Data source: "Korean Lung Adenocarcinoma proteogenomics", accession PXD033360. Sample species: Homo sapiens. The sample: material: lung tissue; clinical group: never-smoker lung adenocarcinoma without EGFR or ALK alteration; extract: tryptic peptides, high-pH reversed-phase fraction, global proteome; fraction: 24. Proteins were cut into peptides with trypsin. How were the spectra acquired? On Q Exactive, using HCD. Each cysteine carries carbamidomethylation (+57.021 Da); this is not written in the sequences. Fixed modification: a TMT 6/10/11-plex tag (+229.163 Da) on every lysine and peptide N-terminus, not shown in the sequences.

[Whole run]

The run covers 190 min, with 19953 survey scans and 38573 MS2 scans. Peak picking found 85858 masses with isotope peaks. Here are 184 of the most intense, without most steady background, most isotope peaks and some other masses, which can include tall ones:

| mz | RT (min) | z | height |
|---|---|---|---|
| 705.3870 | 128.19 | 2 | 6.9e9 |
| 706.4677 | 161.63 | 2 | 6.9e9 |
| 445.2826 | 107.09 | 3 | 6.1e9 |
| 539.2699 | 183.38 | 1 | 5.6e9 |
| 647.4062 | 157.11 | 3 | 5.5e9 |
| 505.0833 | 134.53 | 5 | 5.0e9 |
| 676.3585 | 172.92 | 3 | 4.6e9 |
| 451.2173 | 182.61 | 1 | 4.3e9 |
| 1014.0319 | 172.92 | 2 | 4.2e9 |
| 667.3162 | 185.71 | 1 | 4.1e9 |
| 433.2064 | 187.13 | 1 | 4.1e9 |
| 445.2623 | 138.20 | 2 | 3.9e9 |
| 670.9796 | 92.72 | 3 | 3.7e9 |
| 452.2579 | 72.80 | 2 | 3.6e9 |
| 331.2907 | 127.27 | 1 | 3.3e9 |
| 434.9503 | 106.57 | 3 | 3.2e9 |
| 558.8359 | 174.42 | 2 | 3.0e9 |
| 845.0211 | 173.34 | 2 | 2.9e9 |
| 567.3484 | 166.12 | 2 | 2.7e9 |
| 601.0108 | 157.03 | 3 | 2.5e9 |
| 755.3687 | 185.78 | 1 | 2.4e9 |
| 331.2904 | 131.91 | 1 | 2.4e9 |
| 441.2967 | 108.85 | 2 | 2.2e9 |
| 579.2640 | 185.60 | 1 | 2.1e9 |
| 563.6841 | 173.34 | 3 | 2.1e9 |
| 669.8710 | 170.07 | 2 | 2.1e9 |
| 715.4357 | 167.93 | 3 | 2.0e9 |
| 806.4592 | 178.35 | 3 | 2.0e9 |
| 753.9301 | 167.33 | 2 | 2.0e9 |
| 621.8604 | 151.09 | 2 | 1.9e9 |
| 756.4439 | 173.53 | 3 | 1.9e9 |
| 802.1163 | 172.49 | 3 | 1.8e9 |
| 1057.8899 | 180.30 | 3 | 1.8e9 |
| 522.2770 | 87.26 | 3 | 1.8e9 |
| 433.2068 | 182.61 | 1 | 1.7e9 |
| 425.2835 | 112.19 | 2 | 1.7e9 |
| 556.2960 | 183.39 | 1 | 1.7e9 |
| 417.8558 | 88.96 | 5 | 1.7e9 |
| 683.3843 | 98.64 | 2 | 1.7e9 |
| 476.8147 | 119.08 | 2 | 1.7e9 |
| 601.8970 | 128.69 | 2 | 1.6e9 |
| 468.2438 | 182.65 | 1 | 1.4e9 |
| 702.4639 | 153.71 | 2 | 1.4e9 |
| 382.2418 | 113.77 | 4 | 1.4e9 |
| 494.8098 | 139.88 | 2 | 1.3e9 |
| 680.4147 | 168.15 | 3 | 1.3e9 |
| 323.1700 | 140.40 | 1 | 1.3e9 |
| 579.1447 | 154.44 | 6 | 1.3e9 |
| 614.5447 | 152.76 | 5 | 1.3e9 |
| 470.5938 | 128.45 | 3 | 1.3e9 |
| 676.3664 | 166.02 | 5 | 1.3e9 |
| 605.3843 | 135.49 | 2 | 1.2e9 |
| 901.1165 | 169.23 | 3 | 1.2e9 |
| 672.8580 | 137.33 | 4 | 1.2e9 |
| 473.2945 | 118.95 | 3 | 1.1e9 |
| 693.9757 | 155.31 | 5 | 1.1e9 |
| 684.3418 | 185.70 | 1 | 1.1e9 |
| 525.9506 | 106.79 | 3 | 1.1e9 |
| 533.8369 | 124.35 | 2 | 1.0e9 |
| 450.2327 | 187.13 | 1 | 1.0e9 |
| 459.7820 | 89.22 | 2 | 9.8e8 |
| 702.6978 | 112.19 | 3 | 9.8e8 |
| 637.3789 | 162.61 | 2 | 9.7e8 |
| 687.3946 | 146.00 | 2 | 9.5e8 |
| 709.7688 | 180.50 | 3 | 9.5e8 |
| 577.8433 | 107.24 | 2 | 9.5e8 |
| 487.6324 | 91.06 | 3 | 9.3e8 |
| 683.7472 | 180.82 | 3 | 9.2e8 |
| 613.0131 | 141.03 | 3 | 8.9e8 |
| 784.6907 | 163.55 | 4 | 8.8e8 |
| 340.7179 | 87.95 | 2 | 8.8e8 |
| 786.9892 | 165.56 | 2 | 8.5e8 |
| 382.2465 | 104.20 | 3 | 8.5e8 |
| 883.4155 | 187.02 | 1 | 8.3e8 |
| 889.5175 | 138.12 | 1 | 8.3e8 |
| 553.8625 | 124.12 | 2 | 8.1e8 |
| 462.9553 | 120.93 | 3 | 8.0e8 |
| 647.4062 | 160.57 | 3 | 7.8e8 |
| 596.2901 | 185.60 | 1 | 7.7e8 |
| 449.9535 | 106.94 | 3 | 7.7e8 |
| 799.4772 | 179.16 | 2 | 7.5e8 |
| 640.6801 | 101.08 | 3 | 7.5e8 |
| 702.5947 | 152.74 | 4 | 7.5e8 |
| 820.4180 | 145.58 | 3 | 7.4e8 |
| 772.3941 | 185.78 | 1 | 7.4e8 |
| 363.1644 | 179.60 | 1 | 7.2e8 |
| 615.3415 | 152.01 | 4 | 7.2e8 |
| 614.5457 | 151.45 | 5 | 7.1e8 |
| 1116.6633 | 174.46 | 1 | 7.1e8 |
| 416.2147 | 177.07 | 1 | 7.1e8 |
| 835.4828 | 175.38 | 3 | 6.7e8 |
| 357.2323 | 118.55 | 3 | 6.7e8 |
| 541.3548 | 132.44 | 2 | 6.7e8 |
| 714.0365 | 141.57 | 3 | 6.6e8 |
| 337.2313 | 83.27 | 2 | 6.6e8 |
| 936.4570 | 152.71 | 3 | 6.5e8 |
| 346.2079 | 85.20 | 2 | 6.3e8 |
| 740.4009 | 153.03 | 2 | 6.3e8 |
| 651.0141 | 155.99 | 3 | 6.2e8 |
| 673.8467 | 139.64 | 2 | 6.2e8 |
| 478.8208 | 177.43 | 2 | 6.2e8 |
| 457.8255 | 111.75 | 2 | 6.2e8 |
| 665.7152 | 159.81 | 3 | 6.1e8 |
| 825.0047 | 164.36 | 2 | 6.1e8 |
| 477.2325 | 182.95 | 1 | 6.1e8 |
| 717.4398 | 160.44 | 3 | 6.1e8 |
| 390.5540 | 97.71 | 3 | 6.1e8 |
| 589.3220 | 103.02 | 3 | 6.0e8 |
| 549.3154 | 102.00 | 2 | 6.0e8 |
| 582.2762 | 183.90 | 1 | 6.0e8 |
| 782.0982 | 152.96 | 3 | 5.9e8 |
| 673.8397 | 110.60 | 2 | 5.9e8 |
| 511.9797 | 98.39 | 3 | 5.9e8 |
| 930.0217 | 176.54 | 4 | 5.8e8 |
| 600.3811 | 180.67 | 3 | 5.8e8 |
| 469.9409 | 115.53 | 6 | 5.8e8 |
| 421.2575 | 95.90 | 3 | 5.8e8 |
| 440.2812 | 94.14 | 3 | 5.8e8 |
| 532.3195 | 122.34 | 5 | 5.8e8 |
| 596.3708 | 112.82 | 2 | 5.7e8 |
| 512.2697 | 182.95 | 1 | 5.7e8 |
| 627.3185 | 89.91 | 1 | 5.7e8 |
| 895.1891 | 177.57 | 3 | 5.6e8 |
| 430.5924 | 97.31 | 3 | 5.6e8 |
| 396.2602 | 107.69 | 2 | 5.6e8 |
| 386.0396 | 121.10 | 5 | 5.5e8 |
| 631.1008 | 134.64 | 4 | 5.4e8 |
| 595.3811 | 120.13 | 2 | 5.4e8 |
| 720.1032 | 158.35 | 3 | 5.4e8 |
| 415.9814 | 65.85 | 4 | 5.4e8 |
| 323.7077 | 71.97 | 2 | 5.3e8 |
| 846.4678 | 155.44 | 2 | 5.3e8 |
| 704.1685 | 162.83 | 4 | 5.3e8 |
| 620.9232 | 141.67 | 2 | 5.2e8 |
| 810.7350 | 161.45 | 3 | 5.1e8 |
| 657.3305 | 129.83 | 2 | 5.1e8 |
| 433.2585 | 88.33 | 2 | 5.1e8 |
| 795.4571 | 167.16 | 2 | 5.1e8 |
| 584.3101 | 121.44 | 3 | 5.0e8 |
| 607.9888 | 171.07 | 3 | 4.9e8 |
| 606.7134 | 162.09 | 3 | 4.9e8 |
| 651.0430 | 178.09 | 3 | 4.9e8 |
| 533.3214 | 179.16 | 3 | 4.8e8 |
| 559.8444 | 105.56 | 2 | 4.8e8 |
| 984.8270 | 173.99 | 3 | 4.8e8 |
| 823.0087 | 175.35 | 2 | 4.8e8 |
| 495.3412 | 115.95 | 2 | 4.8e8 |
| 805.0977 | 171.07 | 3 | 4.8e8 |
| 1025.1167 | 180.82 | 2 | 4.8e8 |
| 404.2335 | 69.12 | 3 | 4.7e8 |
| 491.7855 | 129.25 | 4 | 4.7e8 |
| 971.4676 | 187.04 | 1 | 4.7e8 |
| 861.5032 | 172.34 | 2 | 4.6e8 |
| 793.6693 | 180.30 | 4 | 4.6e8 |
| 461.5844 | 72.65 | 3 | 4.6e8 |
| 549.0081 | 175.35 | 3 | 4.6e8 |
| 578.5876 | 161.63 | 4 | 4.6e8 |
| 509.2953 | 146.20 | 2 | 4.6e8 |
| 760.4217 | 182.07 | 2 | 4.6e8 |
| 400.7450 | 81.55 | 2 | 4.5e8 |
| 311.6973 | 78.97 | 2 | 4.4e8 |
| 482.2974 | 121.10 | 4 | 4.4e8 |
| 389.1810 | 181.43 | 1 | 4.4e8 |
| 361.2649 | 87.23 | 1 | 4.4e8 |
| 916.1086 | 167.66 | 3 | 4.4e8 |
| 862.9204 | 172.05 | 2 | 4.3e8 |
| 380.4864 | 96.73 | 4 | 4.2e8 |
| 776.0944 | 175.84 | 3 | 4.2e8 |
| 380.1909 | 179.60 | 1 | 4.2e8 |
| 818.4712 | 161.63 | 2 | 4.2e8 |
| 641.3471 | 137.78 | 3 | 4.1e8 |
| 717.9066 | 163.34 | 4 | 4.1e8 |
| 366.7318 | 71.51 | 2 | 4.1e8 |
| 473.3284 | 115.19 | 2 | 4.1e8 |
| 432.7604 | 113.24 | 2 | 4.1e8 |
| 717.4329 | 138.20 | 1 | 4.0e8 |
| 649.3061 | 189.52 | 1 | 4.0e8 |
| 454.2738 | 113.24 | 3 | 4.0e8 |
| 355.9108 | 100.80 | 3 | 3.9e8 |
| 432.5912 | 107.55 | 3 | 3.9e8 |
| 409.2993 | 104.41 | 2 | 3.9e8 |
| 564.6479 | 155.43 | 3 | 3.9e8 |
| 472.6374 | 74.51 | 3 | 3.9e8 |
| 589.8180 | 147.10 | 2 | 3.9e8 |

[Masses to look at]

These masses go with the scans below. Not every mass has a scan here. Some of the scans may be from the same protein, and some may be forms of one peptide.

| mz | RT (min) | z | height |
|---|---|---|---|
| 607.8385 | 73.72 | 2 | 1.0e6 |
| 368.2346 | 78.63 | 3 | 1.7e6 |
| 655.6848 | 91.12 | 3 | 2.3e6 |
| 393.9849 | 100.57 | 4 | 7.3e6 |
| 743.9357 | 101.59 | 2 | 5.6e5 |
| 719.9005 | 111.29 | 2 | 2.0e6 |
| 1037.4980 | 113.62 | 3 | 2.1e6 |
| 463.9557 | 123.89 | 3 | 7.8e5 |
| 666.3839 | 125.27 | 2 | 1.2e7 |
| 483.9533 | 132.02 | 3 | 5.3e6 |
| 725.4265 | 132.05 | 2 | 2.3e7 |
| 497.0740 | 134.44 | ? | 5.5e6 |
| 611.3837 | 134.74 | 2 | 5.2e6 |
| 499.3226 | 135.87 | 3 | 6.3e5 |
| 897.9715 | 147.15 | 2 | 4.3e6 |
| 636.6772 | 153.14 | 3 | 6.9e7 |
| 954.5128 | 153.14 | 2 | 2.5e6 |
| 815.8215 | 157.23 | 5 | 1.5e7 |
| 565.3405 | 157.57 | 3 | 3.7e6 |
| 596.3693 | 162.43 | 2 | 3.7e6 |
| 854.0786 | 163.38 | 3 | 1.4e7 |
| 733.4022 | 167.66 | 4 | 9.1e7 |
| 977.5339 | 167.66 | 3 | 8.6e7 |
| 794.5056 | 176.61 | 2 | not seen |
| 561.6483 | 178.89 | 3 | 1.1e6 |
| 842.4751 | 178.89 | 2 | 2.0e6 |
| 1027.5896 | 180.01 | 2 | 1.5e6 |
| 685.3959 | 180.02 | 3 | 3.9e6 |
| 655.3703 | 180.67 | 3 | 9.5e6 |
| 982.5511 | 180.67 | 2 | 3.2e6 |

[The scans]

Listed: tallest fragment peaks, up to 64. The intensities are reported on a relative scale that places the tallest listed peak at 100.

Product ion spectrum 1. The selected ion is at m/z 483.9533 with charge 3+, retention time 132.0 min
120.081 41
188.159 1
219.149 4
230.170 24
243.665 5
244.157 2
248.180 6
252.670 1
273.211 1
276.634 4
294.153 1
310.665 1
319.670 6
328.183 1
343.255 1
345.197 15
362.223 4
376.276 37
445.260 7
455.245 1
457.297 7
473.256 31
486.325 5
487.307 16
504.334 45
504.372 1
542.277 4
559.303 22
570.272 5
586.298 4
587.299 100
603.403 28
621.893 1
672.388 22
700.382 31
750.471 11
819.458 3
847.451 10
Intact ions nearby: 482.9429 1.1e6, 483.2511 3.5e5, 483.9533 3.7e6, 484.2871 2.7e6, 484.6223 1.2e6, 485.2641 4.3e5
Explained peaks:
imm(F) 120.081
intact tag 230.170
y2-17^2 244.157
y2^2 252.670
b1 345.197
y1 376.276
a2 445.260
b2-18 455.245
b2 473.256
y2-18 486.325
y2-17 487.307
y2 504.334
a3 559.303
b3-17 570.272
b3 587.299
y3 603.403
a4 672.388
b4 700.382
y4 750.471
a5 819.458
b5 847.451
Candidate peptides:
1. DQNIFVQK 99%
Protein: Biliverdin reductase A (BLVRA, P53004)

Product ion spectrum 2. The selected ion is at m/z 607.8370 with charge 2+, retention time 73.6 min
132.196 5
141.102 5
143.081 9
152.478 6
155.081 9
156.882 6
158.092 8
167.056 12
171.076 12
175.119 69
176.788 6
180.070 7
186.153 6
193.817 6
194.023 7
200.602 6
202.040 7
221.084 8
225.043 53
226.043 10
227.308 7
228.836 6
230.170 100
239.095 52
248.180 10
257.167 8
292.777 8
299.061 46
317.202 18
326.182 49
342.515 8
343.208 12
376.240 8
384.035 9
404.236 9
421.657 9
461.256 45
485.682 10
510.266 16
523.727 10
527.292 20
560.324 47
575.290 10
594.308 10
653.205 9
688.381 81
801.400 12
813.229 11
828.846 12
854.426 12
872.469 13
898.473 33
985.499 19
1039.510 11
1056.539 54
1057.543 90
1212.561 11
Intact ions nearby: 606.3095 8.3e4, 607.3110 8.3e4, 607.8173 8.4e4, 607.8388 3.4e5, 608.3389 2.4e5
Explained peaks:
y1-17 158.092
y1 175.119
intact tag 230.170
b1 317.202
y3-17 326.182
y3 343.208
a2 376.240
b2 404.236
b3 461.256
y5-17 510.266
y5 527.292
b4 560.324
b5 688.381
b7 872.469
y9 898.473
Candidate peptides:
1. SSGVQPSPAR 99%
Protein: Disabled homolog 2-interacting protein (DAB2IP, Q5VWQ8)

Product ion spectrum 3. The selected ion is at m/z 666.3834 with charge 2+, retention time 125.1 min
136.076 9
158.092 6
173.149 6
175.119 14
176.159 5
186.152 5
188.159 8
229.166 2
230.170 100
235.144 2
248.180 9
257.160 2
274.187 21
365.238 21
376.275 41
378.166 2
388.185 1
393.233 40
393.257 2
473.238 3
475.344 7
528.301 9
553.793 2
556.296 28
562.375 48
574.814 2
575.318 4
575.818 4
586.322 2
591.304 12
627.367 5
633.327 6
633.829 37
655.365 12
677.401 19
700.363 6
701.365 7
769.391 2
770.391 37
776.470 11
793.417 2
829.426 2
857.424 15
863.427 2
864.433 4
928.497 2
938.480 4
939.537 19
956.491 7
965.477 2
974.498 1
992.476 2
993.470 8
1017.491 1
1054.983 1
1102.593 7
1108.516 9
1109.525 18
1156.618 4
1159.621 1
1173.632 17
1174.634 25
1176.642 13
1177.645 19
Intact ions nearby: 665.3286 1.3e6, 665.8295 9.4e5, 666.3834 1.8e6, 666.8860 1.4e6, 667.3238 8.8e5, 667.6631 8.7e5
Explained peaks:
imm(Y) 136.076
intact tag 230.170
a1 365.238
y1 376.275
int. YVD 378.166
b1 393.233
y2 475.344
a2 528.301
b2 556.296
y3 562.375
a3 627.367
b3 655.365
y4 677.401
b4 770.391
y5 776.470
a5 829.426
b5 857.424
a6 928.497
b6-18 938.480
y6 939.537
b6 956.491
Candidate peptides:
1. YYVDSVK 99%
Protein: Immunoglobulin heavy variable 3-7 (IGHV3-7, P01780)

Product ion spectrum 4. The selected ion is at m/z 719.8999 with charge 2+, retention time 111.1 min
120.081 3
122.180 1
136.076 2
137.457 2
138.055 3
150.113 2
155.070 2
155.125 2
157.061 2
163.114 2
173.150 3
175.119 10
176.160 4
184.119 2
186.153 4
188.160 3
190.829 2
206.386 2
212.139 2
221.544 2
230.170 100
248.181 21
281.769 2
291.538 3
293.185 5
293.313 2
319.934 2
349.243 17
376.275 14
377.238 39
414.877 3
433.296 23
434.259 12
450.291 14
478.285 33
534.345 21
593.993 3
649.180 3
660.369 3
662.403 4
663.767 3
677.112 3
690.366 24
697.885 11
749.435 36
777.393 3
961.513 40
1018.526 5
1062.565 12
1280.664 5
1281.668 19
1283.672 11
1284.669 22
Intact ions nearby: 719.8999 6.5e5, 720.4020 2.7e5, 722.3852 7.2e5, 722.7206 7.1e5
Explained peaks:
imm(F) 120.081
intact tag 230.170
a1 349.243
y1 376.275
b1 377.238
y2 433.296
a2 450.291
b2 478.285
y3 534.345
y4 662.403
b4 690.366
y5 749.435
b5 777.393
y7 961.513
y8 1062.565
Candidate peptides:
1. FTPDSQTGK 99%
Protein: Pre-mRNA-splicing regulator WTAP (WTAP, Q15007)

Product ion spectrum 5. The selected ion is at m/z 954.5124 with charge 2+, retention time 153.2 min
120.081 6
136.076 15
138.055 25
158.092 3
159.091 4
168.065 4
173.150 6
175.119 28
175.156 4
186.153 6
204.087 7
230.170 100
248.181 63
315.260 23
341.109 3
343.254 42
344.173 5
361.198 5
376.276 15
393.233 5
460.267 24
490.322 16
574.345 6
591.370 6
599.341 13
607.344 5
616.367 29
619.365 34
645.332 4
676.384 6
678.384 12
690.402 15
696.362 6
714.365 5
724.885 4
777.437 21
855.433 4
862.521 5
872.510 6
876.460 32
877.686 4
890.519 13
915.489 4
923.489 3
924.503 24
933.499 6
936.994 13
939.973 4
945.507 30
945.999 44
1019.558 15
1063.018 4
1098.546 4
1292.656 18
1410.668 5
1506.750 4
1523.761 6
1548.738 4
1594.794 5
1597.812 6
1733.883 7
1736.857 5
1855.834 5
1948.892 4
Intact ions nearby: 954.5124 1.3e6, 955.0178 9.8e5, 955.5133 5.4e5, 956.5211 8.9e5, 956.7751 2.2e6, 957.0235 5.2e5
Explained peaks:
imm(F) 120.081
y1-17 158.092
imm(W) 159.091
y1 175.119
intact tag 230.170
a1 315.260
b1 343.254
y2-17 344.173
y2 361.198
y3 460.267
b2 490.322
a3 591.370
y4-17 599.341
y4 616.367
b3 619.365
y11^2 645.332
b4 690.402
y5-17 714.365
b11^2 724.885
b5 777.437
a6 862.521
b6-18 872.510
b6 890.519
precursor-18^2 945.507
precursor-17^2 945.999
b7 1019.558
b10 1292.656
y13-17 1548.738
Candidate peptides:
1. LFEASIETGDRVWR 99%
Protein: Cytosol aminopeptidase (LAP3, P28838)

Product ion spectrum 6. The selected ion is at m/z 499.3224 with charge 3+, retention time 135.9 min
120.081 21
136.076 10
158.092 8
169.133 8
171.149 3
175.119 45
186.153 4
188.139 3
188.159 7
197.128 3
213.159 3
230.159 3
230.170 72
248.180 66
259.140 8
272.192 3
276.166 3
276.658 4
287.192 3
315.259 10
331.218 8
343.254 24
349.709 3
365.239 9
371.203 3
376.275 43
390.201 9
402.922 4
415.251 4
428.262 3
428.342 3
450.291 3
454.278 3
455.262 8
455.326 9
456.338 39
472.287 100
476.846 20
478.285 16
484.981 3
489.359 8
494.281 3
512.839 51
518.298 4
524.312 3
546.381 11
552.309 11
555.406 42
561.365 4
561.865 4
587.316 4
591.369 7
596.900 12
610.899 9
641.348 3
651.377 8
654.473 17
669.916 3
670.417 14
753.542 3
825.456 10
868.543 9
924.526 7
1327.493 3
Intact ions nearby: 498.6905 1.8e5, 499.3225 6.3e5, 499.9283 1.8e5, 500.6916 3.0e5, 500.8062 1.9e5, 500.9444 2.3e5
Explained peaks:
y1-17 158.092
int. PV-28 169.133
y1 175.119
int. PV 197.128
int. IV 213.159
intact tag 230.170
y2-17 259.140
y2 276.166
a1 315.259
b1 343.254
int. VRD 371.203
a2 428.342
y4-18 454.278
y4-17 455.262
b6^2 455.326
b2 456.338
y4 472.287
b7^2 512.839
b3 555.406
b8^2 561.365
b8^2 13C 561.865
y5 587.316
b9^2 610.899
b4 654.473
b5 753.542
y7-17 825.456
y8-17 924.526
Candidate peptides:
1. LIVVVRDPVTR 99%
Protein: Heparan sulfate glucosamine 3-O-sulfotransferase 3A1 (HS3ST3A1, Q9Y663) (or a close relative)

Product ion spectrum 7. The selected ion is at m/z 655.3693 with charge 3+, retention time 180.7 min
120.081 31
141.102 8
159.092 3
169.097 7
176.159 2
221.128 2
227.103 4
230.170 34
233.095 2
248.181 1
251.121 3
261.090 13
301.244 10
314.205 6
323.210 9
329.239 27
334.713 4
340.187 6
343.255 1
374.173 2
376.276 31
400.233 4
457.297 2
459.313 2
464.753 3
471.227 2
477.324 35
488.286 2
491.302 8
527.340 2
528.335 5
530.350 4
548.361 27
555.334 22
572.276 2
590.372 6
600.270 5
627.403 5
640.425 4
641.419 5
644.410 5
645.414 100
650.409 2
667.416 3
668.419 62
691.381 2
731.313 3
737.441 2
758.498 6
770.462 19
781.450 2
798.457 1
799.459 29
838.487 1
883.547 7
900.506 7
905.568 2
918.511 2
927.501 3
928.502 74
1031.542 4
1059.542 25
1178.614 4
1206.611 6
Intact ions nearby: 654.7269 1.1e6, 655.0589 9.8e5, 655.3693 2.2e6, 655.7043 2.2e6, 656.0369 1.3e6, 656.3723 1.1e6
Explained peaks:
imm(F) 120.081
int. PA-28 141.102
int. PA 169.097
int. PE 227.103
intact tag 230.170
int. ME-28 233.095
int. ME 261.090
a1 301.244
y4-18^2 314.205
y4^2 323.210
b1 329.239
int. PEL 340.187
int. ELM 374.173
y1 376.276
y2-18 459.313
int. PELM 471.227
y2 477.324
a3 527.340
y3-18 530.350
y3 548.361
b3 555.334
int. PELME 600.270
y4-18 627.403
a4 640.425
y4 645.414
b4-18 650.409
b4 668.419
int. PELMEM 731.313
y5 758.498
b5-18 781.450
b5 799.459
a6 900.506
y6 905.568
b6 928.502
a7 1031.542
b7 1059.542
a8 1178.614
b8 1206.611
Candidate peptides:
1. VPELMEMFLPATK 99%
Protein: AP-1 complex subunit gamma-1 (AP1G1, O43747)

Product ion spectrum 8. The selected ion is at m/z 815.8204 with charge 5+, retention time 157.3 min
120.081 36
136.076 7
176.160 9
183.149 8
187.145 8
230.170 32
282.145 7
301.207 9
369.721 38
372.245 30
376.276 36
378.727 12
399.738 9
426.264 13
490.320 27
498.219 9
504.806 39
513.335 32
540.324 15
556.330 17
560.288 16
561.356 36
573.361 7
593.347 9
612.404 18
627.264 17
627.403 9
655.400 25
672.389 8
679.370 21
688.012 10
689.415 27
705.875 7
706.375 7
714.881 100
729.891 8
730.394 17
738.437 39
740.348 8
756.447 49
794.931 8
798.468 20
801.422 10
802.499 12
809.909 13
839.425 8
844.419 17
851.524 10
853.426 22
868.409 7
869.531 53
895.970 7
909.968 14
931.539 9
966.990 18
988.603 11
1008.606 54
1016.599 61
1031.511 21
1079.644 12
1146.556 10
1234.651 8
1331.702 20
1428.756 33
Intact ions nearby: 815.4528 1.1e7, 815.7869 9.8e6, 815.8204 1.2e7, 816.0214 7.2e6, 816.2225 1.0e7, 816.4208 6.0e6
Explained peaks:
imm(F) 120.081
imm(Y) 136.076
intact tag 230.170
y1 376.276
y5^2 399.738
y7^2 504.806
y2 513.335
y8^2 540.324
b3-64 573.361
y3 612.404
y13^2 794.931
y5 798.468
y7 1008.606
y8 1079.644
Candidate peptides:
1. M(ox)FILDRVEGDTCSLNEFTITGSTYAPIGEVHK 90%
Protein: Sarcoplasmic/endoplasmic reticulum calcium ATPase 2 (ATP2A2, P16615)
Apparently also in the isolation window: AAPSVTLFPPSSEELQANK, charge 3, m/z 815.45; its peaks: b2 372.245, y2 490.320, b4 556.330, y3 561.356, b5 655.400, y4 689.415, b6 756.447, y5 802.499, b7 869.531, y6 931.539, b8 1016.599, y9 1234.651, y10 1331.702, y11 1428.756

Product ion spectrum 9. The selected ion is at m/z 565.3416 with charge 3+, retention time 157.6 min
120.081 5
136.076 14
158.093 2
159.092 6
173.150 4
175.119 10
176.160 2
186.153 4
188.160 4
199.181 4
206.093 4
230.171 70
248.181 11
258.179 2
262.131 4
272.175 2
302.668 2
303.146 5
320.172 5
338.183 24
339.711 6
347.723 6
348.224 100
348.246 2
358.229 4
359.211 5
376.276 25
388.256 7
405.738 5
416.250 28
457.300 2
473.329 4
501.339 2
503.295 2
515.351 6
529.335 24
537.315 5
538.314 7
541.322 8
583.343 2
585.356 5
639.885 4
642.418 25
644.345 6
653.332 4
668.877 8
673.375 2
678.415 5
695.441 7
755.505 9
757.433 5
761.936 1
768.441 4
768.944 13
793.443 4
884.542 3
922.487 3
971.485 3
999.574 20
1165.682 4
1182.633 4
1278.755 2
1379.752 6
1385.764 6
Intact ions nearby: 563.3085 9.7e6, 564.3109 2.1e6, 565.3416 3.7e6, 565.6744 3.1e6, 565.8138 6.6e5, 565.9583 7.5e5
Explained peaks:
imm(Y) 136.076
imm(W) 159.092
intact tag 230.171
y2-17^2 258.179
int. YR 320.172
y3-17^2 339.711
y3^2 348.224
y1 376.276
a1 388.256
y4^2 405.738
b1 416.250
a2 501.339
y2-17 515.351
b2 529.335
y7^2 583.343
y8^2 639.885
b3 642.418
y3-17 678.415
y3 695.441
b4 755.505
y4-17 793.443
b5 884.542
y5-17 922.487
b6 999.574
y7 1165.682
y8 1278.755
Candidate peptides:
1. WILLEDYRK 99%
Protein: Adenosine deaminase 2 (ADA2, Q9NZK5)

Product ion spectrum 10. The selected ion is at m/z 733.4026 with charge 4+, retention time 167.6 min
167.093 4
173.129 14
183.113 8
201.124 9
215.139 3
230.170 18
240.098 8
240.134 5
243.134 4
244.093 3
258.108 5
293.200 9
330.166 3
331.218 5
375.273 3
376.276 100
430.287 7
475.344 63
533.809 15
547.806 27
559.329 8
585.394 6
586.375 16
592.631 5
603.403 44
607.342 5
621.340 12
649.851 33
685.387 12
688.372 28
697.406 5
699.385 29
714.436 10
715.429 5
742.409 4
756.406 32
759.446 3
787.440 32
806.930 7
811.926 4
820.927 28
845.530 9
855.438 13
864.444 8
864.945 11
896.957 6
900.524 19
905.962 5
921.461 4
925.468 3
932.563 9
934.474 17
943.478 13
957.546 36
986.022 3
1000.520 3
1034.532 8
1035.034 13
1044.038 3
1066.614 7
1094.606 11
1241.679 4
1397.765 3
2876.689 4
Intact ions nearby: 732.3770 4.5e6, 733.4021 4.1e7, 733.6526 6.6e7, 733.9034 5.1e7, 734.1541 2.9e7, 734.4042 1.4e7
Explained peaks:
int. LS-28 173.129
int. LS-18 183.113
int. LS 201.124
int. LE-28 215.139
intact tag 230.170
int. EQ-18 240.098
int. LE 243.134
int. NE 244.093
int. EQ 258.108
int. SLE 330.166
b1 331.218
y1 376.276
b2 430.287
y2 475.344
b8^2 547.806
b3 559.329
y3-18 585.394
y3-17 586.375
y3 603.403
b9^2 621.340
b10^2 649.851
b4 688.372
b11^2 699.385
y4-18 714.436
b12^2 756.406
a5 759.446
b5 787.440
b13-18^2 811.926
b13^2 820.927
y5 845.530
b14-18^2 855.438
b14^2 864.444
b14^2 13C 864.945
b6 900.524
b15-18^2 905.962
y6 932.563
b16-18^2 934.474
b16^2 943.478
b7 957.546
b18-18^2 1034.532
b18-18^2 13C 1035.034
a8 1066.614
b8 1094.606
b9 1241.679
b11 1397.765
Candidate peptides:
1. TVEEVLGHFGVNESTGLSLEQVK 99%
Protein: Sarcoplasmic/endoplasmic reticulum calcium ATPase 2 (ATP2A2, P16615)

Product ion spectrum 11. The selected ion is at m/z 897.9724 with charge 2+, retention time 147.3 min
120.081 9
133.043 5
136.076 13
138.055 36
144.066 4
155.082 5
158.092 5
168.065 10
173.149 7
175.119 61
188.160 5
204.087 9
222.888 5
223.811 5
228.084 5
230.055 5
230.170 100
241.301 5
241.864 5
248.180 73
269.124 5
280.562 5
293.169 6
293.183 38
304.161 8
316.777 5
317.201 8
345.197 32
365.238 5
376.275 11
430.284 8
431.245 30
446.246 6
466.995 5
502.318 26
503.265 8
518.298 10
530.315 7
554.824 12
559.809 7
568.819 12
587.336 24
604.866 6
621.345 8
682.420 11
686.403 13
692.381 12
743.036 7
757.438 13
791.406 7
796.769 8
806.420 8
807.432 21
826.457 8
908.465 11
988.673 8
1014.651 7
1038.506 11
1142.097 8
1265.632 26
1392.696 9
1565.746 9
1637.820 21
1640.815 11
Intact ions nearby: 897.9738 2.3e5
Explained peaks:
imm(F) 120.081
imm(C(cam)) 133.043
y1-17 158.092
y1 175.119
intact tag 230.170
y2 304.161
b1 317.201
b2 431.245
a3 502.318
b3 530.315
b4 587.336
b5 686.403
b6 757.438
y8 1038.506
y11 1265.632
b11 1392.696
Candidate peptides:
1. SNVGVALTFNCVER 99%
Protein: Cartilage intermediate layer protein 1 (CILP, O75339)

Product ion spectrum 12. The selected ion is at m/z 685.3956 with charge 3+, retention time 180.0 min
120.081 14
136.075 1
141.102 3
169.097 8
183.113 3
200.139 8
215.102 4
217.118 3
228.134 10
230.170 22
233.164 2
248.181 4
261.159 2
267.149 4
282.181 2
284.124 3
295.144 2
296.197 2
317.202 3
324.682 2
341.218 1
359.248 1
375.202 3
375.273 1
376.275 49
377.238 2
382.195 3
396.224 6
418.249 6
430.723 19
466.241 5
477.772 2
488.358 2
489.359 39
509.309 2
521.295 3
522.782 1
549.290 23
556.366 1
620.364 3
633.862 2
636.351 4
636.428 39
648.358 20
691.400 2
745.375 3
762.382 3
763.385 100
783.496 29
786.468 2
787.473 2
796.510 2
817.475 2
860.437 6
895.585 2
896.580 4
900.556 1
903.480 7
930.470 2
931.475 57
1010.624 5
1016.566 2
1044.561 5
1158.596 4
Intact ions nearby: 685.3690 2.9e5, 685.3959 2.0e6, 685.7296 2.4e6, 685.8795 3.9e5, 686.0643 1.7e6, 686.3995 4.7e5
Explained peaks:
imm(F) 120.081
int. PA-28 141.102
int. PA 169.097
int. IN-28 200.139
int. VD 215.102
int. IN 228.134
intact tag 230.170
int. LF-28 233.164
int. LF 261.159
int. FF-28 267.149
int. PAI 282.181
int. DPA 284.124
int. FF 295.144
b1 317.202
int. INL 341.218
y1-17 359.248
int. NLF 375.202
y1 376.275
int. PAIN 396.224
b2 418.249
y2 489.359
int. PAINL 509.309
a3 521.295
b3 549.290
a4 620.364
y3 636.428
b4 648.358
b5-18 745.375
b5 763.385
y4 783.496
b6 860.437
y5 896.580
a7 903.480
b7 931.475
y6 1010.624
a8 1016.566
b8 1044.561
b9 1158.596
Candidate peptides:
1. STMVDPAINLFFLK 99%
Protein: Pre-mRNA-splicing regulator WTAP (WTAP, Q15007)

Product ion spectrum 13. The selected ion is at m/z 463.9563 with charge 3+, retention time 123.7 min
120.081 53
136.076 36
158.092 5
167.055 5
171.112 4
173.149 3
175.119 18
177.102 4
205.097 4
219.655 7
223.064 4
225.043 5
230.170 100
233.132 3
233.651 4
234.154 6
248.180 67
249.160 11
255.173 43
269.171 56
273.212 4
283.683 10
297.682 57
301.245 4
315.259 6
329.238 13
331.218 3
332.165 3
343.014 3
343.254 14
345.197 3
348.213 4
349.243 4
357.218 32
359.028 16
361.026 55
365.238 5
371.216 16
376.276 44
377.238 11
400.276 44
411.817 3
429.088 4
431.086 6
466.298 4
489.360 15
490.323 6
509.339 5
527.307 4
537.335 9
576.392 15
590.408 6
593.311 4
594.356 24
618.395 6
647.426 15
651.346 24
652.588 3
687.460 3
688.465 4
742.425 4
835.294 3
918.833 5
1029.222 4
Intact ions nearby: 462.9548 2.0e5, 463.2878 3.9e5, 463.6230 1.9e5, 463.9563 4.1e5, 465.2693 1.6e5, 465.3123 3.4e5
Explained peaks:
imm(F) 120.081
intact tag 230.170
b3^2 269.171
b4^2 297.682
a1 315.259
b1 343.254
b5^2 371.216
y1 376.276
b2 400.276
a3 509.339
b3 537.335
y3 576.392
b4 594.356
y4 647.426
Candidate peptides:
1. IGHGFALSK selected as M+2 95%
Protein: Adenosine deaminase 2 (ADA2, Q9NZK5)

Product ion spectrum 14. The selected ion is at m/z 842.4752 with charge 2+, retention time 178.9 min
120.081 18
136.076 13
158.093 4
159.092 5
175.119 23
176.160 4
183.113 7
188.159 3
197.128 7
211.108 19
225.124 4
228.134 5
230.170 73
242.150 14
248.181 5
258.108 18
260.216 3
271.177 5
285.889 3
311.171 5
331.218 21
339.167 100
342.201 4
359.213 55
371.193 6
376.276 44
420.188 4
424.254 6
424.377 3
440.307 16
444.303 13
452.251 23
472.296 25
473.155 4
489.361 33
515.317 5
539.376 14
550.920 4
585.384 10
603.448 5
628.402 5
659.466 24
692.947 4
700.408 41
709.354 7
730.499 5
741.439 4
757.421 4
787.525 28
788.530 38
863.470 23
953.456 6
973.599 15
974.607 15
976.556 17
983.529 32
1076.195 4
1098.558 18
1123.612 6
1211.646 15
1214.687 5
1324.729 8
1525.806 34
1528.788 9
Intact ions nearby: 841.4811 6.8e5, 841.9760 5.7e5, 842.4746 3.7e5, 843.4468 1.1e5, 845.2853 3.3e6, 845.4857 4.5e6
Explained peaks:
imm(F) 120.081
imm(Y) 136.076
y1-17 158.093
y1 175.119
intact tag 230.170
y2-17 271.177
a1 331.218
int. ILD 342.201
b1 359.213
int. FSGQ 420.188
a2 444.303
b2 472.296
b3 585.384
b4 700.408
b5 863.470
b6 976.556
y8 983.529
y9 1098.558
y10 1211.646
y11 1324.729
Candidate peptides:
1. EILDYIFSGQIR selected as M+1 99%
Protein: Gigaxonin (GAN, Q9H2C0)

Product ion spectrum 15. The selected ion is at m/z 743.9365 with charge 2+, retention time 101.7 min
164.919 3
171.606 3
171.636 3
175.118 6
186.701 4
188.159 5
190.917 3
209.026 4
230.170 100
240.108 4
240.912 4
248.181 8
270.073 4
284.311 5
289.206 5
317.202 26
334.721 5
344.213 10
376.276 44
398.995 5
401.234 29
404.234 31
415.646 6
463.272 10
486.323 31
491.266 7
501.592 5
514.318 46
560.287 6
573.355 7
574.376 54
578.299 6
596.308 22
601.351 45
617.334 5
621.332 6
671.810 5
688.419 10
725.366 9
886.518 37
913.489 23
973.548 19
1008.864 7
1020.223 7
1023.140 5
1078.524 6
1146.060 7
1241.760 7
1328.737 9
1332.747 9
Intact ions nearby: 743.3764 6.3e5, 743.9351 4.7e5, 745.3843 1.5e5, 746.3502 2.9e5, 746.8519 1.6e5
Explained peaks:
intact tag 230.170
b1 344.213
y1 376.276
b2 401.234
a3 486.323
b3 514.318
a4 573.355
y3 574.376
b4 601.351
y4 688.419
y6 886.518
b7 913.489
y7 973.548
Candidate peptides:
1. NGISPTNPTK 99%
Protein: Disabled homolog 2-interacting protein (DAB2IP, Q5VWQ8) (or a close relative)

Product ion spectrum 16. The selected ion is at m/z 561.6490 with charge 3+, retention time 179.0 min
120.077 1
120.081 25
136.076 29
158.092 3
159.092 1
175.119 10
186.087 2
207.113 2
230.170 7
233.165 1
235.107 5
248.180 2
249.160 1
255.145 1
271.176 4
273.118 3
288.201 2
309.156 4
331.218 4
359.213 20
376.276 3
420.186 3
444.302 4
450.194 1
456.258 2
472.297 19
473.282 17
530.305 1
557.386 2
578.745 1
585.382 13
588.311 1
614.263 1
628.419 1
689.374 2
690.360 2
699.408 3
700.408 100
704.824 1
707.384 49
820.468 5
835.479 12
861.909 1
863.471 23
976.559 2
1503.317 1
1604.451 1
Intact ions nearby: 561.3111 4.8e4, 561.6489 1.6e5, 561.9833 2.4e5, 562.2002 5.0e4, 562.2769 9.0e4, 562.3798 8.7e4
Explained peaks:
imm(F) 120.081
imm(Y) 136.076
y1-17 158.092
y1 175.119
int. GQ 186.087
int. FS-28 207.113
intact tag 230.170
int. FS 235.107
y2-17 271.176
int. SGQ 273.118
y2 288.201
a1 331.218
b1 359.213
int. FSGQ 420.186
a2 444.302
y4-17 456.258
b2 472.297
y4 473.282
a3 557.386
b3 585.382
y6-18 689.374
y6-17 690.360
b4 700.408
y6 707.384
y7 820.468
a5 835.479
b5 863.471
b6 976.559
Candidate peptides:
1. EILDYIFSGQIR 99%
Protein: Gigaxonin (GAN, Q9H2C0)

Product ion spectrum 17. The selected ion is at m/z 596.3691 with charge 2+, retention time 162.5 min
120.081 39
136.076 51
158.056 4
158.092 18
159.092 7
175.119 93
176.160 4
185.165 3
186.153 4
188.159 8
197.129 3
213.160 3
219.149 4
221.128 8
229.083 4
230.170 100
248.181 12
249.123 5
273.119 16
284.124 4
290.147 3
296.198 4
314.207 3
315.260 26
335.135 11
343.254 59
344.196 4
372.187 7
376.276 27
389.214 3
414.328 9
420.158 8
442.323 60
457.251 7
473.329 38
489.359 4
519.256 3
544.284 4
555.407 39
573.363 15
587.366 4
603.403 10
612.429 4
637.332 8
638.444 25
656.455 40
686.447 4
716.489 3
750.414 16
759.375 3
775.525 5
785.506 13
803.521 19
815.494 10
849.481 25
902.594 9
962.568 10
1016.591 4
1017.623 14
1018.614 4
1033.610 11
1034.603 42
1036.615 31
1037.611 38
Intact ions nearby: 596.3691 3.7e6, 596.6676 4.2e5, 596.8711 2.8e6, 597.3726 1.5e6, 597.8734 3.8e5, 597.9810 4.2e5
Explained peaks:
imm(F) 120.081
y1-17 158.092
y1 175.119
int. VL-28 185.165
int. VL 213.160
int. TF-28 221.128
intact tag 230.170
int. TF 249.123
y2-17 273.119
y2 290.147
int. VLT-18 296.198
int. VLT 314.207
a1 315.260
b1 343.254
y3-17 372.187
y3 389.214
a2 414.328
b2 442.323
y4-17 519.256
b3 555.407
precursor-18^2 587.366
y5 637.332
b4-18 638.444
b4 656.455
y6 750.414
a5 775.525
b5-18 785.506
b5 803.521
y7 849.481
b6 902.594
b7 1017.623
Candidate peptides:
1. LVLTFVDR 99%
Protein: Cartilage intermediate layer protein 1 (CILP, O75339)

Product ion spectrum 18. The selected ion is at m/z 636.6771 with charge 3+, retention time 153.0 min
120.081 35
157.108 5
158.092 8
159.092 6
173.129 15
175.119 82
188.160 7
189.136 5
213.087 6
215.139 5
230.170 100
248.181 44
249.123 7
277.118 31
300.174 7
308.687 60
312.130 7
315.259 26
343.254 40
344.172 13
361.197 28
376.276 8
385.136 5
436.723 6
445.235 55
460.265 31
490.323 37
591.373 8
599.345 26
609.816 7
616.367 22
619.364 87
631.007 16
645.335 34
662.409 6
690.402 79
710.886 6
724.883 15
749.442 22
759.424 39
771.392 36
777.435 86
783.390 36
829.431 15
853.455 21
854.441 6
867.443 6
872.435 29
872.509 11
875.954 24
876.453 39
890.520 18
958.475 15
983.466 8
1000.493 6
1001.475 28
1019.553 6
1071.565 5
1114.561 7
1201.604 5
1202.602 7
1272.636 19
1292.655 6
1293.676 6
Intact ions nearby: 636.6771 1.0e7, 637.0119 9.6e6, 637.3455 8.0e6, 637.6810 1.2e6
The same neutral mass as scan 5, at another charge and at about the same time. Recurring here: scan 5's b7, b10, b11^2, y1, y2, y3, y4 and y11^2.
Explained peaks:
imm(F) 120.081
y1-18 157.108
y1-17 158.092
imm(W) 159.092
y1 175.119
intact tag 230.170
int. FE-28 249.123
int. FE 277.118
y4-17^2 300.174
y4^2 308.687
a1 315.259
b1 343.254
y2-17 344.172
y2 361.197
y7-17^2 436.723
y7^2 445.235
y3 460.265
b2 490.323
a3 591.373
y4-17 599.345
y10^2 609.816
y4 616.367
b3 619.364
precursor-17^3 631.007
y11^2 645.335
a4 662.409
b4 690.402
b11^2 724.883
a5 749.442
b5-18 759.424
y6-17 771.392
b5 777.435
y13^2 783.390
y7-17 872.435
b6-18 872.509
b6 890.520
y8-18 1000.493
y8-17 1001.475
b7 1019.553
y9-17 1114.561
y10-17 1201.604
y10-17 13C 1202.602
y11-17 1272.636
b10 1292.655
Candidate peptides:
1. LFEASIETGDRVWR 99%
Protein: Cytosol aminopeptidase (LAP3, P28838)

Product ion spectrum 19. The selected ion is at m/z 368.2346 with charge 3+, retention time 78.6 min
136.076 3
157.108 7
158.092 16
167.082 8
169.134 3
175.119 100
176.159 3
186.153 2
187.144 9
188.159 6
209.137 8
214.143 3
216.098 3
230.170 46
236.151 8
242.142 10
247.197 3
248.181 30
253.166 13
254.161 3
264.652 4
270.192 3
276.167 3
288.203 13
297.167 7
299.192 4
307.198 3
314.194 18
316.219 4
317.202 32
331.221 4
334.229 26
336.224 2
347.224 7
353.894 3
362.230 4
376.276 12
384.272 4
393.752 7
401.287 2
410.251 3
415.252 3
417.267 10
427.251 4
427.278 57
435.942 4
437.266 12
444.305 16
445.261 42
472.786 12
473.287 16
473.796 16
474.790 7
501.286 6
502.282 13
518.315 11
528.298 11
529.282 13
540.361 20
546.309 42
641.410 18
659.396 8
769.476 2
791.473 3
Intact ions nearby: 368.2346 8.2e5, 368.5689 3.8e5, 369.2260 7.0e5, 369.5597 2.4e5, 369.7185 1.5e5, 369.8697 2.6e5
Explained peaks:
y1-18 157.108
y1-17 158.092
y1 175.119
y3-17^2 214.143
intact tag 230.170
int. LR 270.192
y2-17 314.194
b1 317.202
y2 331.221
precursor-18^3 362.230
y6^2 393.752
a2 417.267
b2-18 427.251
y3-17 427.278
y3 444.305
b2 445.261
a3 518.315
b3-18 528.298
b3-17 529.282
y4-17 540.361
b3 546.309
y5-17 641.410
b4 659.396
y6-17 769.476
Candidate peptides:
1. SQTILRR 99%
Protein: Histone acetyltransferase KAT7 (KAT7, O95251)

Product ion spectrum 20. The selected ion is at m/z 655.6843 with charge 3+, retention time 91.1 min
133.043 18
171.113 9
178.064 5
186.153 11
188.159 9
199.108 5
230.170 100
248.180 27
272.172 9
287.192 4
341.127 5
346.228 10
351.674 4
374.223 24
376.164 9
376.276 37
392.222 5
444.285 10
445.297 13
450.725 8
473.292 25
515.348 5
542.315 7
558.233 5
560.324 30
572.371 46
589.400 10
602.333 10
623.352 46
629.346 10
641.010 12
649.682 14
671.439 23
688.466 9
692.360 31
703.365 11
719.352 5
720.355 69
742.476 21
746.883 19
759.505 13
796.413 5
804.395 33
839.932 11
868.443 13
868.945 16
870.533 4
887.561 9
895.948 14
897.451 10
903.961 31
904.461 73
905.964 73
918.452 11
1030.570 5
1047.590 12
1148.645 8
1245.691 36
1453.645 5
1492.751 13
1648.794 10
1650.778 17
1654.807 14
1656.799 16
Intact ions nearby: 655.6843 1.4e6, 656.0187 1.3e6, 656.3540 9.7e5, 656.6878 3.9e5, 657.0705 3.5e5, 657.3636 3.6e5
Explained peaks:
imm(C(cam)) 133.043
int. AV 171.113
int. PT 199.108
intact tag 230.170
b1 287.192
a2 346.228
b2 374.223
y1 376.276
y6^2 444.285
a3 445.297
b3 473.292
y2-17 515.348
b4-18 542.315
int. PTCQA 558.233
b4 560.324
y3-17 572.371
y3 589.400
y9^2 623.352
precursor-18^3 649.682
y4-17 671.439
y4 688.466
a5 692.360
y10^2 703.365
b5 720.355
y5-17 742.476
y11^2 746.883
y5 759.505
y12^2 796.413
y13^2 839.932
y6-17 870.533
y6 887.561
b7 918.452
y7-17 1030.570
y7 1047.590
y8 1148.645
y9 1245.691
y11 1492.751
Candidate peptides:
1. GSVSCPTCQAVGRK 99%
Protein: Zinc finger protein 512 (ZNF512, Q96ME7)

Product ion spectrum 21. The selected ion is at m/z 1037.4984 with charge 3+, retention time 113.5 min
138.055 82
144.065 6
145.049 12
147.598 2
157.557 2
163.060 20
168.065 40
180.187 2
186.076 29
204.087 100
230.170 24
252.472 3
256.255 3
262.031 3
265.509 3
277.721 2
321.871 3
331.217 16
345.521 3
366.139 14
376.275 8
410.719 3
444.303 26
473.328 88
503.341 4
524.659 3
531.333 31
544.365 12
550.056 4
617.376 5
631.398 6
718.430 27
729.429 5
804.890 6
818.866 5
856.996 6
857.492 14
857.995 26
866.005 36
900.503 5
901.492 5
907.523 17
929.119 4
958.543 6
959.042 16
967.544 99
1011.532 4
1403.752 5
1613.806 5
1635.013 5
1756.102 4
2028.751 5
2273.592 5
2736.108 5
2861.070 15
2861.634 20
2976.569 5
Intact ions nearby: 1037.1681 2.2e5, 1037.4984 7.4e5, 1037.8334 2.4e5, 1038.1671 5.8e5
Explained peaks:
oxonium HexNAc fragment 138.055
oxonium HexNAc fragment 144.065
oxonium HexNAc-2H2O 168.065
oxonium HexNAc-H2O 186.076
oxonium HexNAc 204.087
intact tag 230.170
b1 331.217
oxonium HexHexNAc 366.139
y1 376.275
b2 444.303
y2 473.328
a3 503.341
b3 531.333
y3 544.365
y4 631.398
y5 718.430
b5 729.429
Y0^2 866.005
b7 900.503
Y1^2 967.544
Candidate peptides:
1. TLSPTGN(HexNAc2Hex6)ISSAPK selected as M+1 90%
Protein: SUN domain-containing protein 1 (SUN1, O94901)

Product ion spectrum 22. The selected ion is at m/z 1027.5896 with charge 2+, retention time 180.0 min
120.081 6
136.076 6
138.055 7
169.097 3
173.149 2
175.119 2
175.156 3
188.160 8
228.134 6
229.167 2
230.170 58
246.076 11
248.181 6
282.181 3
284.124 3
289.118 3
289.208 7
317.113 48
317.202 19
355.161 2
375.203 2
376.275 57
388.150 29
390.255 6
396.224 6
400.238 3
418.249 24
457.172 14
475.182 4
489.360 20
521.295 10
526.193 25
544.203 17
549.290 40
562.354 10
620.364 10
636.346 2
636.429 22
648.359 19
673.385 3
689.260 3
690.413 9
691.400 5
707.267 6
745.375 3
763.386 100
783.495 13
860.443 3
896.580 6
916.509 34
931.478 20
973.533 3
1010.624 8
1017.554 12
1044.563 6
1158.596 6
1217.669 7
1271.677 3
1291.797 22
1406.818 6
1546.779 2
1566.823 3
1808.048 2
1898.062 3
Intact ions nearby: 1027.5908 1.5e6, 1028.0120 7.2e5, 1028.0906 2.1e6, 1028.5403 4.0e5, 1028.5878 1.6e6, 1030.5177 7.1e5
The same neutral mass as scan 12, in a different charge state and at about the same time. The peaks in common include that scan's b8, b9, y1, y2, y3, y4, y5 and y6.
Explained peaks:
imm(F) 120.081
int. PA 169.097
int. IN 228.134
intact tag 230.170
int. PAI 282.181
int. DPA 284.124
a1 289.208
b1 317.202
int. NLF 375.203
y1 376.275
a2 390.255
int. PAIN 396.224
b2-18 400.238
b2 418.249
y2 489.360
a3 521.295
b3 549.290
y7^2 562.354
a4 620.364
y3 636.429
b4 648.359
b5-18 745.375
b5 763.386
y4 783.495
b6 860.443
y5 896.580
b7 931.478
y6 1010.624
b8 1044.563
b9 1158.596
b10 1271.677
y9 1291.797
y10 1406.818
Candidate peptides:
1. STMVDPAINLFFLK 99%
Protein: Pre-mRNA-splicing regulator WTAP (WTAP, Q15007)

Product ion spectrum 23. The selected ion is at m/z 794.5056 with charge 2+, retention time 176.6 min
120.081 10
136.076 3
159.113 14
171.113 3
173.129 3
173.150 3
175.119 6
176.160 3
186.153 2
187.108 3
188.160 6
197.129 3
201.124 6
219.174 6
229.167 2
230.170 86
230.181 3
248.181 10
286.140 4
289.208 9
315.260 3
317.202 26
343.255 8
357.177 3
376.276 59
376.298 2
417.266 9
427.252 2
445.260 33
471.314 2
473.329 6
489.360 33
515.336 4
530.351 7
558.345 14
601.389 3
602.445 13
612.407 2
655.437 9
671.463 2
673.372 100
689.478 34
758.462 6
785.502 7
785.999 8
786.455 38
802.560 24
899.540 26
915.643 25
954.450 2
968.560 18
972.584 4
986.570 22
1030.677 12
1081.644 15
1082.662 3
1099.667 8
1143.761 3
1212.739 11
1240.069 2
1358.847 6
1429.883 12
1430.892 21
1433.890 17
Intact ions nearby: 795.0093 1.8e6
Explained peaks:
int. LS-28 173.129
int. LS 201.124
intact tag 230.170
a1 289.208
b1 317.202
int. QLD 357.177
y1 376.276
a2 417.266
b2-18 427.252
b2 445.260
y2 489.360
a3 530.351
b3 558.345
y3 602.445
y4-18 671.463
b4 673.372
y4 689.478
a5 758.462
precursor-18^2 785.502
precursor-17^2 785.999
b5 786.455
y5 802.560
b6 899.540
y6 915.643
b7-18 968.560
b7 986.570
y7 1030.677
b8-18 1081.644
y8 1143.761
b9 1212.739
Candidate peptides:
1. SQLDILSLLK 99%
Protein: Histone-lysine N-methyltransferase 2D (KMT2D, O14686)

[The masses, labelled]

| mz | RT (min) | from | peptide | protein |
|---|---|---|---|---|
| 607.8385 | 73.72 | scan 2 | SSGVQPSPAR | DAB2IP |
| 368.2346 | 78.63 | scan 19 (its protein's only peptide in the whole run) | SQTILRR | KAT7 (rests on one peptide) |
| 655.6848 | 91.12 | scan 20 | GSVSCPTCQAVGRK | ZNF512 |
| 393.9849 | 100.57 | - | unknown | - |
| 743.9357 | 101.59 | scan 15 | NGISPTNPTK | DAB2IP (or a close relative) |
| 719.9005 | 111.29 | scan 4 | FTPDSQTGK | WTAP |
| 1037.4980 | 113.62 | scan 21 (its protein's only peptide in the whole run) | TLSPTGN(HexNAc2Hex6)ISSAPK selected as M+1 | SUN1 (rests on one peptide) |
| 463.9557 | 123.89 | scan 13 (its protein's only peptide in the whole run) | IGHGFALSK selected as M+2 | ADA2 (rests on one peptide) |
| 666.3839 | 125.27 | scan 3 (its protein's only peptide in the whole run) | YYVDSVK | IGHV3-7 (rests on one peptide) |
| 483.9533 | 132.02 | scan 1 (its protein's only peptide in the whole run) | DQNIFVQK | BLVRA (rests on one peptide) |
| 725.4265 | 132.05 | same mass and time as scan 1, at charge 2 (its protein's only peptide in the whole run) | DQNIFVQK | BLVRA (rests on one peptide) |
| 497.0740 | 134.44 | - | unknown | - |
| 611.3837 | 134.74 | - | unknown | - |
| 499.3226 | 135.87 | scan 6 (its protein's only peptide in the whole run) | LIVVVRDPVTR | HS3ST3A1 (or a close relative) (rests on one peptide) |
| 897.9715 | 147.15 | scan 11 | SNVGVALTFNCVER | CILP |
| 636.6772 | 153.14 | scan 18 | LFEASIETGDRVWR | LAP3 |
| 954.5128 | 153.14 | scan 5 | LFEASIETGDRVWR | LAP3 |
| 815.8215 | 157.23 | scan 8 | M(ox)FILDRVEGDTCSLNEFTITGSTYAPIGEVHK | ATP2A2 |
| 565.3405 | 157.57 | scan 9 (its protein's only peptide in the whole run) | WILLEDYRK | ADA2 (rests on one peptide) |
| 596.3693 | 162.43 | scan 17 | LVLTFVDR | CILP |
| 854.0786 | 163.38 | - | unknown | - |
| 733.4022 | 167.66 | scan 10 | TVEEVLGHFGVNESTGLSLEQVK | ATP2A2 |
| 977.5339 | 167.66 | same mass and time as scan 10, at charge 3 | TVEEVLGHFGVNESTGLSLEQVK | ATP2A2 |
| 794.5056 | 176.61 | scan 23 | SQLDILSLLK | KMT2D |
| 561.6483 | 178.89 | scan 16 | EILDYIFSGQIR | GAN |
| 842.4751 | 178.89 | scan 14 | EILDYIFSGQIR selected as M+1 | GAN |
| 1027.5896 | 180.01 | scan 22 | STMVDPAINLFFLK | WTAP |
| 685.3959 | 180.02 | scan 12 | STMVDPAINLFFLK | WTAP |
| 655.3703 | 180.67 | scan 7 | VPELMEMFLPATK | AP1G1 |
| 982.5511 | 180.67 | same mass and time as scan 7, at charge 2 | VPELMEMFLPATK | AP1G1 |

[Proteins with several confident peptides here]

- Scans 2 and 15: 2 peptides of Disabled homolog 2-interacting protein (DAB2IP, Q5VWQ8). These scans cover residues 716-725 and 1165-1174 of its 1189 residues. 1 of the peptides could also come from a close relative.
- Scans 4, 12 and 22: 2 peptides of Pre-mRNA-splicing regulator WTAP (WTAP, Q15007). These scans cover residues 110-123 and 147-155 of its 396 residues.
- Scans 8 and 10: 2 peptides of Sarcoplasmic/endoplasmic reticulum calcium ATPase 2 (ATP2A2, P16615). These scans cover residues 8-30 and 366-397 of its 1042 residues.
- Scans 9 and 13: 2 peptides of Adenosine deaminase 2 (ADA2, Q9NZK5). These scans cover residues 162-170 and 382-390 of its 511 residues.
- Scans 11 and 17: 2 peptides of Cartilage intermediate layer protein 1 (CILP, O75339). These scans cover residues 537-544 and 1109-1122 of its 1184 residues.